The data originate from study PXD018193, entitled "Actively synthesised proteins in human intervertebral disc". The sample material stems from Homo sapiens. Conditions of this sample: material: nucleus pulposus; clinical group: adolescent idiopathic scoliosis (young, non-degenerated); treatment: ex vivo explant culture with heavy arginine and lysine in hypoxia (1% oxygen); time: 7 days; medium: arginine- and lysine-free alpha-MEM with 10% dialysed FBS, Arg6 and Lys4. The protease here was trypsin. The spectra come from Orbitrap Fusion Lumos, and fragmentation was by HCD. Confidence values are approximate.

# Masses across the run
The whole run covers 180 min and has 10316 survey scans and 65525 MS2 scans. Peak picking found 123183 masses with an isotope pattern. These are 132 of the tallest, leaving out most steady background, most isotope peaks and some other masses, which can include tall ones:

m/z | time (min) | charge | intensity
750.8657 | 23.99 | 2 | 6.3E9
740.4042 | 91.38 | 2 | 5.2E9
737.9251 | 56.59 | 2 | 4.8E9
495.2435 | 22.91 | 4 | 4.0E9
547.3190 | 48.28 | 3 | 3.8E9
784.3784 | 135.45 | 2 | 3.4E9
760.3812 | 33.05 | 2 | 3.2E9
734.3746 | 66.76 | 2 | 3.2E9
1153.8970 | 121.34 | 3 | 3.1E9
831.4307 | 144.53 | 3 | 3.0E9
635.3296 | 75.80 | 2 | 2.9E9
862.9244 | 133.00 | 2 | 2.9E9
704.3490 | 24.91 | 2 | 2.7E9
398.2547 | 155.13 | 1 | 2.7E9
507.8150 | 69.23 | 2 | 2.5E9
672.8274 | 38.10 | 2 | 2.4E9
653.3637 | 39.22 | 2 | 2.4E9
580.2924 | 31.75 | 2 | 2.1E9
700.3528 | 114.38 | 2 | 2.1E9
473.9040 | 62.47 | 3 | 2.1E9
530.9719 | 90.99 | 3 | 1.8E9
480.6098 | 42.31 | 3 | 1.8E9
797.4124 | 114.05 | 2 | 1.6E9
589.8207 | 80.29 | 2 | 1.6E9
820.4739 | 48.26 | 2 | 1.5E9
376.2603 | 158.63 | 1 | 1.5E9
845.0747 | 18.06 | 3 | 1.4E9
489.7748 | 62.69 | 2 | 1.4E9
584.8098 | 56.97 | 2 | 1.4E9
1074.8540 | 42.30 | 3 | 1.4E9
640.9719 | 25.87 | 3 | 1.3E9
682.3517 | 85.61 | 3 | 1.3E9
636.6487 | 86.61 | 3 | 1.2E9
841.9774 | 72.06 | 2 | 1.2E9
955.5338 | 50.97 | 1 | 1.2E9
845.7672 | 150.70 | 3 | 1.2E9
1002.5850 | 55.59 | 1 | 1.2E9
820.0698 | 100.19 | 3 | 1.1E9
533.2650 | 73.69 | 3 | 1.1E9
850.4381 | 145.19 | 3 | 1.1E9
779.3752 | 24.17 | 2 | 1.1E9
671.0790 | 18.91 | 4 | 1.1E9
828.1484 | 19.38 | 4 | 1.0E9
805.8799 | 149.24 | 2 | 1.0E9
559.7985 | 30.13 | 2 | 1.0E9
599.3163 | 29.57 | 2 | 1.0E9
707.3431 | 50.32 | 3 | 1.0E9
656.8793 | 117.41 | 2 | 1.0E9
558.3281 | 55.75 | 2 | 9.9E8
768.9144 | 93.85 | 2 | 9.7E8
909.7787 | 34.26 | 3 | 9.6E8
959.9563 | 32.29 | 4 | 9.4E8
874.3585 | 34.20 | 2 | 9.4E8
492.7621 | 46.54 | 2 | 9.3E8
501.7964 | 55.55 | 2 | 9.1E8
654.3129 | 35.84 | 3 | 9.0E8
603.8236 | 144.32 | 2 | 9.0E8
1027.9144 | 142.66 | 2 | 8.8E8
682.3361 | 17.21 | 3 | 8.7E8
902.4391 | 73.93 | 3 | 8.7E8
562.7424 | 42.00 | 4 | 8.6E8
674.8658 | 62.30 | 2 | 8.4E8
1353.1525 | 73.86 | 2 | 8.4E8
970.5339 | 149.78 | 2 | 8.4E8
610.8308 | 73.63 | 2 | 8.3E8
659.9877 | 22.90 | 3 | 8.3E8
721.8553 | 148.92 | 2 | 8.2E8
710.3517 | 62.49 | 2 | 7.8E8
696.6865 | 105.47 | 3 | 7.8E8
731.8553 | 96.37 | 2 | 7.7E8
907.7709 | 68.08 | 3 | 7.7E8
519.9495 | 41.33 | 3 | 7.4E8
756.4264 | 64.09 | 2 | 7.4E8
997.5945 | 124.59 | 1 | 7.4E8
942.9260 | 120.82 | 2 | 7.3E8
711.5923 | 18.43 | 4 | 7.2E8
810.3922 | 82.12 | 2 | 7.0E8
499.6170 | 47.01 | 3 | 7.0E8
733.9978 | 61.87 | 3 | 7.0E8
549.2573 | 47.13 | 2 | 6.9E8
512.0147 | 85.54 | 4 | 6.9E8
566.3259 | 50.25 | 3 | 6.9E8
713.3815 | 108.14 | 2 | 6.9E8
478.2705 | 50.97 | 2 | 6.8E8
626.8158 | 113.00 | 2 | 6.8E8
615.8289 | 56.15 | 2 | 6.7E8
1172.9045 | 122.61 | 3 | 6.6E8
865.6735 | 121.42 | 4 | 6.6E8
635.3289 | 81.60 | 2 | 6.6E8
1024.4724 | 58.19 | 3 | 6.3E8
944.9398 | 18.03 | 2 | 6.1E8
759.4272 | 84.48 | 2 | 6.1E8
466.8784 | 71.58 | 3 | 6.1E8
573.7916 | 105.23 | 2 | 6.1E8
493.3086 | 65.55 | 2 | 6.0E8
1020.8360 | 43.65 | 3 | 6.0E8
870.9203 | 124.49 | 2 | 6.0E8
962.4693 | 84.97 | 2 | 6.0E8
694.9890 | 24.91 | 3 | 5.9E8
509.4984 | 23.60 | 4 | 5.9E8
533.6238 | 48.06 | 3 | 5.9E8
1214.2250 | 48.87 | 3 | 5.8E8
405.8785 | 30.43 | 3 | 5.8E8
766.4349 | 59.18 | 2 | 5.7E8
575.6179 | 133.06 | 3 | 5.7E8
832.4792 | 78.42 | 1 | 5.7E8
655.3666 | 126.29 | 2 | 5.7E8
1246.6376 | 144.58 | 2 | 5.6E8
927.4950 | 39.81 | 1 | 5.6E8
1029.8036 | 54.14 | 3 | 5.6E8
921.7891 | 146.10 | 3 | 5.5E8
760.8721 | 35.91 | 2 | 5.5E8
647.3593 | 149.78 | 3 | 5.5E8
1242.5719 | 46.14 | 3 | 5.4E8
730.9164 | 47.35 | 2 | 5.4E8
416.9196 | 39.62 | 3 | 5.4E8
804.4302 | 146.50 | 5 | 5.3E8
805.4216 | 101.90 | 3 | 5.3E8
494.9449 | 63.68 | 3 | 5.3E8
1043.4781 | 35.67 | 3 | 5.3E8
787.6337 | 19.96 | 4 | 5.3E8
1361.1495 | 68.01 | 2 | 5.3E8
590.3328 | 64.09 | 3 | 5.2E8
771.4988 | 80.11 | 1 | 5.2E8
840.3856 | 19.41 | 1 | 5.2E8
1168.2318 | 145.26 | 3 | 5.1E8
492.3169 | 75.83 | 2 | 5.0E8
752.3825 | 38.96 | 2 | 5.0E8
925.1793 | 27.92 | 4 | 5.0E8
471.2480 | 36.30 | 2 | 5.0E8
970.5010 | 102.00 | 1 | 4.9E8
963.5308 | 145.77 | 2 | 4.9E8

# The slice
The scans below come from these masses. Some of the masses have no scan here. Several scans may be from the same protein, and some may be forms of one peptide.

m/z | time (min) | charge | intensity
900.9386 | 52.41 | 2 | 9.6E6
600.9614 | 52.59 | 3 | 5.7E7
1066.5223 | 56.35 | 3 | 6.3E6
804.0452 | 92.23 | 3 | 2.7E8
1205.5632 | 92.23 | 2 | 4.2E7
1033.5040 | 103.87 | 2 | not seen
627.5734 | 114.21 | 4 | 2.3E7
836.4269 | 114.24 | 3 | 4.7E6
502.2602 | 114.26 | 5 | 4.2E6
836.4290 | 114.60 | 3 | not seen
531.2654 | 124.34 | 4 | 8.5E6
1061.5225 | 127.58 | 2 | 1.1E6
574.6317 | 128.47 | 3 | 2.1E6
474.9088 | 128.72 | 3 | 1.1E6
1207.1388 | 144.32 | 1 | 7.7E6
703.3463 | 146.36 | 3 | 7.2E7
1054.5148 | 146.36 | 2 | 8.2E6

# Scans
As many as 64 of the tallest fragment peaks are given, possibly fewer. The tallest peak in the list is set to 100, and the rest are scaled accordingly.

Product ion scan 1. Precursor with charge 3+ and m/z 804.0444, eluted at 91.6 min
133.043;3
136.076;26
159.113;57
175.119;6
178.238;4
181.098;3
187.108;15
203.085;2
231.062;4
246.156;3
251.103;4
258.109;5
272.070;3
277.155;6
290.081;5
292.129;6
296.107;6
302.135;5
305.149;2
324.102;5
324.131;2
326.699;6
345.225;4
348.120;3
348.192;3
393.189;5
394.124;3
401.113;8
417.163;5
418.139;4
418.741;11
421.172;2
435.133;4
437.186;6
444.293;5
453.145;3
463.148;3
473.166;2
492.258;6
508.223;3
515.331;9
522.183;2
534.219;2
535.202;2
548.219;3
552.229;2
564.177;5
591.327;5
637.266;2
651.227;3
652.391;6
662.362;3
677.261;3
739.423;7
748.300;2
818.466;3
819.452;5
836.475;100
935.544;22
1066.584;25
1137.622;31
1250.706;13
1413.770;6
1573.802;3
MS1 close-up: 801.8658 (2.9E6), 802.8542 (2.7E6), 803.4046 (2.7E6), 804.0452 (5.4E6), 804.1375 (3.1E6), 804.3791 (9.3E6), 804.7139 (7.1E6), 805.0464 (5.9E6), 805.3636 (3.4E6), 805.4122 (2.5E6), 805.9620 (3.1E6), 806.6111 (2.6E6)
Possible peptides:
#1 SVDDYQEC[+57.0215]YLAMVPSHAVVAR	confident, 99%
What each peak is: {"Imm-C(cam)": 133.043, "Imm-Y": 136.076, "a2": 159.113, "y1": 175.119, "b2": 187.108, "internal AM": 203.085, "internal DD": 231.062, "y2": 246.156, "internal QE": 258.109, "internal EC[+57.0215]-H2O": 272.070, "internal YL": 277.155, "internal EC[+57.0215]": 290.081, "internal YQ": 292.129, "internal C[+57.0215]Y-CO": 296.107, "b3": 302.135, "internal C[+57.0215]Y": 324.102, "y6++": 326.699, "y3": 345.225, "internal YLA": 348.192, "internal PSHA": 393.189, "internal DDY": 394.124, "b4": 417.163, "internal QEC[+57.0215]": 418.139, "y8++": 418.741, "internal YQE": 421.172, "internal EC[+57.0215]Y-H2O": 435.133, "internal C[+57.0215]YL": 437.186, "y4": 444.293, "internal EC[+57.0215]Y": 453.145, "internal PSHAV": 492.258, "internal C[+57.0215]YLA": 508.223, "y5": 515.331, "internal DDYQ": 522.183, "internal PSHAVV": 591.327, "y6": 652.391, "y7": 739.423, "y8-H2O": 818.466, "y8-NH3": 819.452, "y8": 836.475, "y9": 935.544, "y10": 1066.584, "y11": 1137.622, "y12": 1250.706, "y13": 1413.770, "y14": 1573.802}

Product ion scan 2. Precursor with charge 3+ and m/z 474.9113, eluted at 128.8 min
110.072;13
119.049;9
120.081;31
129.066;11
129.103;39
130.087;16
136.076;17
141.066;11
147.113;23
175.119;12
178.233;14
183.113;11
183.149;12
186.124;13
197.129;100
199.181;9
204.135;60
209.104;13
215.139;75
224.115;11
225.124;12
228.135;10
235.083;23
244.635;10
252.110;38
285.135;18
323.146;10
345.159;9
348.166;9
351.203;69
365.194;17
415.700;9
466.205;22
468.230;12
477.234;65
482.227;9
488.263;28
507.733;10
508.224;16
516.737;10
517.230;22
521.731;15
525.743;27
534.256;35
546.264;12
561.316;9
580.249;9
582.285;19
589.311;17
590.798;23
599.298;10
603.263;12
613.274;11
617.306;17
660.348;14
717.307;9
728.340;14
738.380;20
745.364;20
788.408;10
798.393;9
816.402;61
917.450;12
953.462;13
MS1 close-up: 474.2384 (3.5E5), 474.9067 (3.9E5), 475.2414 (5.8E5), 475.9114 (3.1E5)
Possible peptides:
#1 ELLNHAQEHFGK	confident, 99%
What each peak is: {"Imm-H": 110.072, "Imm-F": 120.081, "y1-H2O": 129.103, "y1-NH3": 130.087, "y1": 147.113, "y2-H2O": 186.124, "y2": 204.135, "internal HA": 209.104, "a2": 215.139, "internal NH-CO": 224.115, "b2-H2O": 225.124, "internal LN": 228.135, "y4++": 244.635, "internal NH": 252.110, "internal HF": 285.135, "internal NHA": 323.146, "y3": 351.203, "internal LNH": 365.194, "internal HAQE": 466.205, "b8++": 468.230, "y8++": 477.234, "y4": 488.263, "y9-NH3++": 525.743, "y9++": 534.256, "y10-NH3++": 582.285, "b5-H2O": 589.311, "y10++": 590.798, "y5-H2O": 599.298, "y5": 617.306, "b6-H2O": 660.348, "y6-NH3": 728.340, "y6": 745.364, "b7-H2O": 788.408, "y7-H2O": 798.393, "y7": 816.402, "b8-H2O": 917.450, "y8": 953.462}

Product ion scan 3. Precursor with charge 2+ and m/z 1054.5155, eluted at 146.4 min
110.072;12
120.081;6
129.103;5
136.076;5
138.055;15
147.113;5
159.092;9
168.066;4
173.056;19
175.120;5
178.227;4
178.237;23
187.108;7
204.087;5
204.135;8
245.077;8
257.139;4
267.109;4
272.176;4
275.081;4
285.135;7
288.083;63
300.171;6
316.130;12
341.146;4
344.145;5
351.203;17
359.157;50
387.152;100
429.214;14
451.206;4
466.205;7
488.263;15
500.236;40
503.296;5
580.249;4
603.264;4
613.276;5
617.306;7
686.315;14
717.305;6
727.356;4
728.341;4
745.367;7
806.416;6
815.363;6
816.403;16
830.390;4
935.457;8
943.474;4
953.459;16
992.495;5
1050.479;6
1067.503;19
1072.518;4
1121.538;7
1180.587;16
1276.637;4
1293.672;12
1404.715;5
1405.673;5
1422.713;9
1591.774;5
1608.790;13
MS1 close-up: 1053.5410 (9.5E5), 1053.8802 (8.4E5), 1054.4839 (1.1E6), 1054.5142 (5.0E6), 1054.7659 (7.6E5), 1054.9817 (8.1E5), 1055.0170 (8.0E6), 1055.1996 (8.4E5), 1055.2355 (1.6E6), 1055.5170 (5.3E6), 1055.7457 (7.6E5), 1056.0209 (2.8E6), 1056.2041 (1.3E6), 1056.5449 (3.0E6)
Compared with scan 2, the neutral mass is about 685.30 Da heavier. Shared peaks include scan 2's y1, y2, y3, y4, y5, y6, y7 and y8.
Possible peptides:
#1 [+43.0058]-EDVIWELLNHAQEHFGK	probable, 90%
What each peak is: {"Imm-H": 110.072, "Imm-F": 120.081, "y1-H2O": 129.103, "y1": 147.113, "Imm-W": 159.092, "b1": 173.056, "y2-NH3": 187.108, "y2": 204.135, "internal HF-CO": 257.139, "internal EH": 267.109, "internal IW-CO": 272.176, "internal HF": 285.135, "b2": 288.083, "internal IW": 300.171, "internal WE": 316.130, "y3": 351.203, "a3": 359.157, "b3": 387.152, "internal IWE": 429.214, "internal NHAQ": 451.206, "internal HAQE": 466.205, "y4": 488.263, "b4": 500.236, "y5": 617.306, "b5": 686.315, "y6-H2O": 727.356, "y6-NH3": 728.341, "y6": 745.367, "b6": 815.363, "y7": 816.403, "y8-H2O": 935.457, "y8": 953.459, "y9-NH3": 1050.479, "y9": 1067.503, "y10": 1180.587, "y11-NH3": 1276.637, "y11": 1293.672, "y12-H2O": 1404.715, "y12": 1422.713, "y13-NH3": 1591.774, "y13": 1608.790}

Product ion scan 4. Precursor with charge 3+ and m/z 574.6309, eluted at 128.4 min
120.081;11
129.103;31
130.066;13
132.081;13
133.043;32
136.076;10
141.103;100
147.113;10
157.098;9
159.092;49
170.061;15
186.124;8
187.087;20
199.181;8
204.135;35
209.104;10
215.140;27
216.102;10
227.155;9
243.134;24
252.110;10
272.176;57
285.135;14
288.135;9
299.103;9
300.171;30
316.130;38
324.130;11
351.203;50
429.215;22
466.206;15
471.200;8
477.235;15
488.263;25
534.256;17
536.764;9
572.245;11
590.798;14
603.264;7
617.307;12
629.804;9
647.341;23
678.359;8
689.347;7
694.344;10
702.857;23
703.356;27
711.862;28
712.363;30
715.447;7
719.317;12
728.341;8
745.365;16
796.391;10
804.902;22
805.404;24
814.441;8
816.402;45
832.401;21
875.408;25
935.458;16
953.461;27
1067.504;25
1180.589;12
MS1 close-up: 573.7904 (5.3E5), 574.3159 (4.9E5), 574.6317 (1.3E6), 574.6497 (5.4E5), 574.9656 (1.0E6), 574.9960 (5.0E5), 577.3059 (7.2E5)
Compared with scan 2, this peptide measures about 299.16 Da heavier. The peaks in common include that scan's y4, y5, y6, y7, y8, y8++, y9++ and y10++.
Possible peptides:
#1 IWELLNHAQEHFGK	confident, 99%
What each peak is: {"Imm-F": 120.081, "y1-H2O": 129.103, "y1": 147.113, "Imm-W": 159.092, "y2-H2O": 186.124, "y2": 204.135, "internal HA": 209.104, "internal EL-CO": 215.140, "internal EL": 243.134, "internal NH": 252.110, "a2": 272.176, "internal HF": 285.135, "internal WE-CO": 288.135, "b2": 300.171, "internal WE": 316.130, "y3": 351.203, "b3": 429.215, "internal HAQE": 466.206, "internal EHFG": 471.200, "y8++": 477.235, "y4": 488.263, "y9++": 534.256, "y10++": 590.798, "y5": 617.307, "y11++": 647.341, "y12-H2O++": 702.857, "y12-H2O++ isotope": 703.356, "y12++": 711.862, "y12++ isotope": 712.363, "y6-NH3": 728.341, "y6": 745.365, "y13-NH3++": 796.391, "y13++": 804.902, "y13++ isotope": 805.404, "y7": 816.402, "y8-H2O": 935.458, "y8": 953.461, "y9": 1067.504, "y10": 1180.589}

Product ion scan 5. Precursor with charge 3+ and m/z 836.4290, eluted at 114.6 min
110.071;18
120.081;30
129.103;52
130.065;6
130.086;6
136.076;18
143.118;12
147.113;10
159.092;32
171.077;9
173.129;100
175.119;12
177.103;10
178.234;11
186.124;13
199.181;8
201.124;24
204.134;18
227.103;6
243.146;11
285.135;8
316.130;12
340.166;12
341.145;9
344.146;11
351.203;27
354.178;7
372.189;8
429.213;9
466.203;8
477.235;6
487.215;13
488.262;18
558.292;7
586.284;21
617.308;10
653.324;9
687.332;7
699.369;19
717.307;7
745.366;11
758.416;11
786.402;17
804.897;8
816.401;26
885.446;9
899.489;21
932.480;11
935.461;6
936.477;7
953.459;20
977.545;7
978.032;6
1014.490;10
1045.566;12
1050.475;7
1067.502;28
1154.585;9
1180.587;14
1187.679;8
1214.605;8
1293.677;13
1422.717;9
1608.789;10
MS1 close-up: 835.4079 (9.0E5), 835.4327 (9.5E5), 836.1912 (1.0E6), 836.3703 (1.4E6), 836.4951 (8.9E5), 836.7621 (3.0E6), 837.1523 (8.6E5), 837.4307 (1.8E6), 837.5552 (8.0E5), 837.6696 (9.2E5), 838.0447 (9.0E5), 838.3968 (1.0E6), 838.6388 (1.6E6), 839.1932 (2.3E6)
Relative to scan 4, this peptide measures about 785.39 Da heavier. Recurring here: that scan's y5, y6, y7, y8, y8++, y9, y10 and y13++. Shifted by that mass: that scan's b3 to 1214.605 (b11 here).
Possible peptides:
#1 TVGGKEDVIWELLNHAQEHFGK	confident, 99%
What each peak is: {"Imm-H": 110.071, "Imm-F": 120.081, "y1-H2O": 129.103, "y1-NH3": 130.086, "y1": 147.113, "Imm-W": 159.092, "a2": 173.129, "y2-H2O": 186.124, "b2": 201.124, "y2": 204.134, "internal GGK": 243.146, "internal HF": 285.135, "internal WE": 316.130, "internal EDV": 344.146, "y3": 351.203, "internal GGKE": 372.189, "internal IWE": 429.213, "internal HAQE": 466.203, "y8++": 477.235, "y4": 488.262, "y5": 617.308, "b7": 687.332, "y6": 745.366, "b8": 786.402, "y13++": 804.897, "y7": 816.401, "b9": 899.489, "y8": 953.459, "y9-NH3": 1050.475, "y9": 1067.502, "y10": 1180.587, "b11": 1214.605, "y11": 1293.677, "y12": 1422.717, "y13": 1608.789}

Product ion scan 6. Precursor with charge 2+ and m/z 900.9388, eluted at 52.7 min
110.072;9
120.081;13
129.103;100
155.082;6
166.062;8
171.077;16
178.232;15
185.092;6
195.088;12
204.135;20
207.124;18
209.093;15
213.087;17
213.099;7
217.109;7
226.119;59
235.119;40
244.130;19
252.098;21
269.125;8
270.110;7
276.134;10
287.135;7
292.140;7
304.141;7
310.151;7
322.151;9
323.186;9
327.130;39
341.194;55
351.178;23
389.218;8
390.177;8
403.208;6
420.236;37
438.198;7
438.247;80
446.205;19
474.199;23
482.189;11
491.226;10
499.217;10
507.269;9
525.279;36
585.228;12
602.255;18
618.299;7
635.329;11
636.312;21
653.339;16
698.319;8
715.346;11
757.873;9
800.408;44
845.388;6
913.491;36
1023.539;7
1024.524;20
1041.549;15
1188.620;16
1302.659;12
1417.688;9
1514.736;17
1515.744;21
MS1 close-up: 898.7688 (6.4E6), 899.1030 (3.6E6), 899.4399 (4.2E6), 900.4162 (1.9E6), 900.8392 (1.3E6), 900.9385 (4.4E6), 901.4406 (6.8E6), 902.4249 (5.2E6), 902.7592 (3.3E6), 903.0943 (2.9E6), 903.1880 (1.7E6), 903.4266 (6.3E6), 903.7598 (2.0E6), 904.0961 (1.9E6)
Possible peptides:
#1 [+43.0058]-DKPDNFQLFQSPHGK	likely, 75%
#2 DK[+43.0058]PDNFQLFQSPHGK	unlikely, 15%
What each peak is under the best match: {"Imm-H": 110.072, "Imm-F": 120.081, "y1-H2O": 129.103, "internal SP": 185.092, "internal HG": 195.088, "y2": 204.135, "internal PH-CO": 207.124, "internal PD": 213.087, "internal PH": 235.119, "b2-H2O": 269.125, "b2-NH3": 270.110, "internal FQ": 276.134, "b2": 287.135, "internal PHG": 292.140, "internal SPH-H2O": 304.141, "internal SPH": 322.151, "y3-H2O": 323.186, "internal PDN": 327.130, "y3": 341.194, "internal FQL": 389.218, "internal NFQ": 390.177, "y4-H2O": 420.236, "y4": 438.247, "internal PDNF": 474.199, "b4-NH3": 482.189, "b4": 499.217, "y5-H2O": 507.269, "y5": 525.279, "internal PDNFQ": 602.255, "y6-H2O": 635.329, "y6-NH3": 636.312, "y6": 653.339, "internal PDNFQL": 715.346, "y13++": 757.873, "y7": 800.408, "y8": 913.491, "y9-H2O": 1023.539, "y9-NH3": 1024.524, "y9": 1041.549, "y10": 1188.620, "y11": 1302.659, "y12": 1417.688, "y13": 1514.736, "y13 isotope": 1515.744}

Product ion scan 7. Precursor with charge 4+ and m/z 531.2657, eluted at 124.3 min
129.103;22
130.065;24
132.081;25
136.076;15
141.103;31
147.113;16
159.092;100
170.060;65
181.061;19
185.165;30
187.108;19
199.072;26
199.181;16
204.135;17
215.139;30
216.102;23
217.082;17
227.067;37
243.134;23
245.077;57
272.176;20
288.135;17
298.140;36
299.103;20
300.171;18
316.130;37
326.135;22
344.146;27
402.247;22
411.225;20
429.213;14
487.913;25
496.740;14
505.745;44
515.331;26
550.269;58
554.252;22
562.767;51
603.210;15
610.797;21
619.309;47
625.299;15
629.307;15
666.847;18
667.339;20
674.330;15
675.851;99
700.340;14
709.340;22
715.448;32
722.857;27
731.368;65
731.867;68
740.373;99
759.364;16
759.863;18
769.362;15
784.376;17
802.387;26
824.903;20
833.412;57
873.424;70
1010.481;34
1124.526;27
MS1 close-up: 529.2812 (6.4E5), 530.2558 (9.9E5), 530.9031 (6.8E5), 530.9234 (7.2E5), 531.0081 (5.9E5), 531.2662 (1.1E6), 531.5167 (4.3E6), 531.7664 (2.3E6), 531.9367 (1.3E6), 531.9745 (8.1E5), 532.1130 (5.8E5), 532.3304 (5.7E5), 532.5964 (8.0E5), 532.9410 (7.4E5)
Possible peptides:
#1 EDVIWELLNHAQEH[+57.0215]FGK	possible, 60%
#2 EDVIWELLNHAQE[+57.0215]HFGK	unlikely, 10%
#3 none of these	unlikely, 30%
What each peak is under the best match: {"y1-H2O": 129.103, "y1": 147.113, "Imm-W": 159.092, "y2-NH3": 187.108, "y2": 204.135, "internal EL-CO": 215.139, "a2": 217.082, "b2-H2O": 227.067, "internal EL": 243.134, "b2": 245.077, "internal IW-CO": 272.176, "internal WE-CO": 288.135, "internal IW": 300.171, "internal WE": 316.130, "b3-H2O": 326.135, "b3": 344.146, "internal IWE": 429.213, "y8-H2O++": 496.740, "y8++": 505.745, "y9-NH3++": 554.252, "y9++": 562.767, "y10-NH3++": 610.797, "y10++": 619.309, "b5-H2O": 625.299, "y11-H2O++": 666.847, "y11-NH3++": 667.339, "y5": 674.330, "y11++": 675.851, "y12-H2O++": 731.368, "y12-H2O++ isotope": 731.867, "y12++": 740.373, "y6-H2O": 784.376, "y6": 802.387, "y13-NH3++": 824.903, "y13++": 833.412, "y7": 873.424, "y8": 1010.481, "y9": 1124.526}

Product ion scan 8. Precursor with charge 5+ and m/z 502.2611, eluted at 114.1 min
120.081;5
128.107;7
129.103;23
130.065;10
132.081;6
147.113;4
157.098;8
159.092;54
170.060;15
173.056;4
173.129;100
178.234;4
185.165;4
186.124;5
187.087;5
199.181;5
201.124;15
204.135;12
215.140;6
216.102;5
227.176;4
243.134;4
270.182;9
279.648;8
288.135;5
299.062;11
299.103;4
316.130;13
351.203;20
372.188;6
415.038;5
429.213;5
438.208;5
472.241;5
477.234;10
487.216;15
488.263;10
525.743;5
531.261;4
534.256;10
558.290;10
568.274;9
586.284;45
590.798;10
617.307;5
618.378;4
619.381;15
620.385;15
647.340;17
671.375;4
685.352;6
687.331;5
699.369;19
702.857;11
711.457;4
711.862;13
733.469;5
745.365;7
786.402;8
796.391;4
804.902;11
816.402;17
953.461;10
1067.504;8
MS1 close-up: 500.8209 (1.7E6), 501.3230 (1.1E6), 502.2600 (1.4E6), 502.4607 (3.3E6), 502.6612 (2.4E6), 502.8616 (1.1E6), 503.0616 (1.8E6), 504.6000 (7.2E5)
The same neutral mass as scan 5, at another charge. The peaks in common include scan 5's y4, y5, y6, y7, y8, y8++, y9 and y13++.
Possible peptides:
#1 TVGGKEDVIWELLNHAQEHFGK	confident, 99%
What each peak is: {"Imm-F": 120.081, "y1-H2O": 129.103, "y1": 147.113, "internal VG": 157.098, "Imm-W": 159.092, "a2": 173.129, "y2-H2O": 186.124, "internal LL-CO": 199.181, "b2": 201.124, "y2": 204.135, "internal EL-CO": 215.140, "internal LL": 227.176, "internal EL": 243.134, "internal WE-CO": 288.135, "internal WE": 316.130, "y3": 351.203, "internal GGKE": 372.188, "internal IWE": 429.213, "internal KEDV": 472.241, "y8++": 477.234, "y4": 488.263, "y9-NH3++": 525.743, "y9++": 534.256, "y10++": 590.798, "y5": 617.307, "y11++": 647.340, "b7": 687.331, "y12-H2O++": 702.857, "y12++": 711.862, "y6": 745.365, "b8": 786.402, "y13-NH3++": 796.391, "y13++": 804.902, "y7": 816.402, "y8": 953.461, "y9": 1067.504}

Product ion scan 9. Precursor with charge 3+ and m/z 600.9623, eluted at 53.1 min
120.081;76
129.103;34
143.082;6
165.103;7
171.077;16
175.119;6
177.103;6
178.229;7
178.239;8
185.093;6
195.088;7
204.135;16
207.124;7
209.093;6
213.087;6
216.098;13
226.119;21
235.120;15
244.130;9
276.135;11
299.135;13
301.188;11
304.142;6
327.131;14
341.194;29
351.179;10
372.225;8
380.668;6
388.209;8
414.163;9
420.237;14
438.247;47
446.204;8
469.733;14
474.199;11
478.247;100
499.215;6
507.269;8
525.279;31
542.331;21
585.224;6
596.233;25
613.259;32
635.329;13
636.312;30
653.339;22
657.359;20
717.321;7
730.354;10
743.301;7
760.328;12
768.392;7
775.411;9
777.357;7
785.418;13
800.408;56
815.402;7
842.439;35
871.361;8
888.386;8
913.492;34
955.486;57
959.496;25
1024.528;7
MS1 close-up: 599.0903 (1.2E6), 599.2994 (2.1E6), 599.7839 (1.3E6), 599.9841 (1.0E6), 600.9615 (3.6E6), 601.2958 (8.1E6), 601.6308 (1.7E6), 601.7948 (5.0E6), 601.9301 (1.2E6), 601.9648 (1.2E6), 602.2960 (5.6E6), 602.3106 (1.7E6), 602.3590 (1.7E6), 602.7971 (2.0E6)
Possible peptides:
#1 [+43.0058]-DKPDNFQLFQSPHGK	unlikely, 30%
#2 none of these	likely, 70%
What each peak is: {"Imm-F": 120.081, "y1-H2O": 129.103, "internal SP": 185.093, "internal HG": 195.088, "y2": 204.135, "internal PH-CO": 207.124, "internal PD": 213.087, "internal QS": 216.098, "internal PH": 235.120, "internal FQ": 276.135, "internal PDN": 327.131, "y3": 341.194, "b6++": 380.668, "y4-H2O": 420.237, "y4": 438.247, "internal PDNF": 474.199, "b4": 499.215, "y5-H2O": 507.269, "y5": 525.279, "b5-NH3": 596.233, "b5": 613.259, "y6-H2O": 635.329, "y6-NH3": 636.312, "y6": 653.339, "b6-NH3": 743.301, "b6": 760.328, "y7": 800.408, "b7-NH3": 871.361, "b7": 888.386, "y8": 913.492, "y9-NH3": 1024.528}

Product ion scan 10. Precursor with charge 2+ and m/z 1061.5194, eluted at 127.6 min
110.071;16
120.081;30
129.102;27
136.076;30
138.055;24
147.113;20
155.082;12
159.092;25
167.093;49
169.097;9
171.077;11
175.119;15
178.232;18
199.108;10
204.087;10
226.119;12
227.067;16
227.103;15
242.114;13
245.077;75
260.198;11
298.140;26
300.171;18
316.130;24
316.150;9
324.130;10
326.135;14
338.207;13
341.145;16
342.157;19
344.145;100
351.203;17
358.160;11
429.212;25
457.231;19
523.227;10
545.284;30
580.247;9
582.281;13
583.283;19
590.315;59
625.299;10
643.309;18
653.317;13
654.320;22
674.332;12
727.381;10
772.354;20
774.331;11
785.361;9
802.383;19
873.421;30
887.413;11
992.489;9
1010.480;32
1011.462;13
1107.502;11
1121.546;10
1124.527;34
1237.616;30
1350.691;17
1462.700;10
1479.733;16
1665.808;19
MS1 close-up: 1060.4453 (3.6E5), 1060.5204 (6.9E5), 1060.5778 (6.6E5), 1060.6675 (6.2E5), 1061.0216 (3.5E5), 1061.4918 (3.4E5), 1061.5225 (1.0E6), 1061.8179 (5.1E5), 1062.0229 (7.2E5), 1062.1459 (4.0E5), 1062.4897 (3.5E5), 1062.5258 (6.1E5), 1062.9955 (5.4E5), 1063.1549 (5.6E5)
Possible peptides:
#1 EDVIWELLNHAQEH[+57.0215]FGK	probable, 90%
What each peak is: {"Imm-H": 110.071, "Imm-F": 120.081, "y1-H2O": 129.102, "y1": 147.113, "Imm-W": 159.092, "b2-H2O": 227.067, "b2": 245.077, "internal IW": 300.171, "internal WE": 316.130, "a3": 316.150, "internal EH[+57.0215]": 324.130, "b3-H2O": 326.135, "internal H[+57.0215]F": 342.157, "b3": 344.145, "y3": 351.203, "internal IWE": 429.212, "b4": 457.231, "internal AQEH[+57.0215]": 523.227, "y4": 545.284, "b5-H2O": 625.299, "b5": 643.309, "y5": 674.332, "b6": 772.354, "y6-NH3": 785.361, "y6": 802.383, "y7": 873.421, "y8": 1010.480, "y9-NH3": 1107.502, "y9": 1124.527, "y10": 1237.616, "y11": 1350.691, "y12-NH3": 1462.700, "y12": 1479.733, "y13": 1665.808}

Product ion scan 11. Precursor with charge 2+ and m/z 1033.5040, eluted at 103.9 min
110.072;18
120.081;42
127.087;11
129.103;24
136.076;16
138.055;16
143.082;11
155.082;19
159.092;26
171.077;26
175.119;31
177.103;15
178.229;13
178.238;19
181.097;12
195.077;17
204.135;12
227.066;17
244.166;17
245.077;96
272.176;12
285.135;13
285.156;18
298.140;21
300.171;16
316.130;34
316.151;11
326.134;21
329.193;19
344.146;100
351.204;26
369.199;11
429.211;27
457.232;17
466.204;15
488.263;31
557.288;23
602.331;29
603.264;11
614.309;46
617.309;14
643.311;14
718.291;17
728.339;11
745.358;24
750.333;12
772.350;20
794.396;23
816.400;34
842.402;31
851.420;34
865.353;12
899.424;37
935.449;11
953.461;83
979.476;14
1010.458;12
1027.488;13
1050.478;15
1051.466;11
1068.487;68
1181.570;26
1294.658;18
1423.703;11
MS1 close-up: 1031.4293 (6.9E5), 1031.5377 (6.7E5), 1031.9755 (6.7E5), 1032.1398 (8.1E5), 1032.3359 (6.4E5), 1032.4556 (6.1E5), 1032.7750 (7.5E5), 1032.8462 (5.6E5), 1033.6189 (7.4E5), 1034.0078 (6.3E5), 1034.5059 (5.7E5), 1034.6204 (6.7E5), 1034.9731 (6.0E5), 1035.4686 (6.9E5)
Relative to scan 10, this peptide measures about 56.03 Da lighter. Recurring here: that scan's b2, b3, b4, b5, b6 and y3. Shifted by that mass: scan 10's y9 to 1068.487, y10 to 1181.570, y11 to 1294.658, y12 to 1423.703.
Possible peptides:
#1 EDVIWELLN[+0.9840]HAQEHFGK	confident, 99%
What each peak is: {"Imm-H": 110.072, "Imm-F": 120.081, "y1-H2O": 129.103, "Imm-W": 159.092, "y2": 204.135, "b2-H2O": 227.066, "b2": 245.077, "internal IW-CO": 272.176, "internal HF": 285.135, "internal IW": 300.171, "internal WE": 316.130, "a3": 316.151, "b3-H2O": 326.134, "b3": 344.146, "y3": 351.204, "internal IWE": 429.211, "b4": 457.232, "internal HAQE": 466.204, "y4": 488.263, "y5": 617.309, "b5": 643.311, "y6-NH3": 728.339, "y6": 745.358, "b6": 772.350, "y7": 816.400, "y8-H2O": 935.449, "y8": 953.461, "y9-H2O": 1050.478, "y9-NH3": 1051.466, "y9": 1068.487, "y10": 1181.570, "y11": 1294.658, "y12": 1423.703}

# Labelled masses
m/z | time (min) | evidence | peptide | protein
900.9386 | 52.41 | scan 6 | [+43.0058]-DKPDNFQLFQSPHGK (site uncertain) | TF of Bos taurus, a contaminant
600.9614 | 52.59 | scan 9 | [+43.0058]-DKPDNFQLFQSPHGK (only a guess) | TF of Bos taurus, a contaminant, if the peptide is right
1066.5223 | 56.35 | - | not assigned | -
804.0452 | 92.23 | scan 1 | SVDDYQEC[+57.0215]YLAMVPSHAVVAR | TF of Bos taurus, a contaminant
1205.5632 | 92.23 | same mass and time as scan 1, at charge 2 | SVDDYQEC[+57.0215]YLAMVPSHAVVAR | TF of Bos taurus, a contaminant
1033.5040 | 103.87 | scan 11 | EDVIWELLN[+0.9840]HAQEHFGK | TF of Bos taurus, a contaminant
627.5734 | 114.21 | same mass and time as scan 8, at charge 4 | TVGGKEDVIWELLNHAQEHFGK | TF of Bos taurus, a contaminant
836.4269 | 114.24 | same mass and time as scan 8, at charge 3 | TVGGKEDVIWELLNHAQEHFGK | TF of Bos taurus, a contaminant
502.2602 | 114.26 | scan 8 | TVGGKEDVIWELLNHAQEHFGK | TF of Bos taurus, a contaminant
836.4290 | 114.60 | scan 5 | TVGGKEDVIWELLNHAQEHFGK | TF of Bos taurus, a contaminant
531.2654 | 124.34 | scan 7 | EDVIWELLNHAQEH[+57.0215]FGK (uncertain) | TF of Bos taurus, a contaminant, if the peptide is right
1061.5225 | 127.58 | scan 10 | EDVIWELLNHAQEH[+57.0215]FGK | TF of Bos taurus, a contaminant
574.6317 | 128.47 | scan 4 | IWELLNHAQEHFGK | TF of Bos taurus, a contaminant
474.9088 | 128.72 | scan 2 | ELLNHAQEHFGK | TF of Bos taurus, a contaminant
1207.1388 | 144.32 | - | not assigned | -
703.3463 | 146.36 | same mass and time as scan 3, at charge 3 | [+43.0058]-EDVIWELLNHAQEHFGK | TF of Bos taurus, a contaminant
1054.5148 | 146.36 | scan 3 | [+43.0058]-EDVIWELLNHAQEHFGK | TF of Bos taurus, a contaminant

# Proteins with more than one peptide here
- Scans 1, 2, 3, 4, 5, 6, 8, 10 and 11: 6 peptides of Serotransferrin (TF, Q29443, Bos taurus), a common contaminant. These scans cover residues 257-314 of its 704 residues. Scans 7 and 9 may belong here too.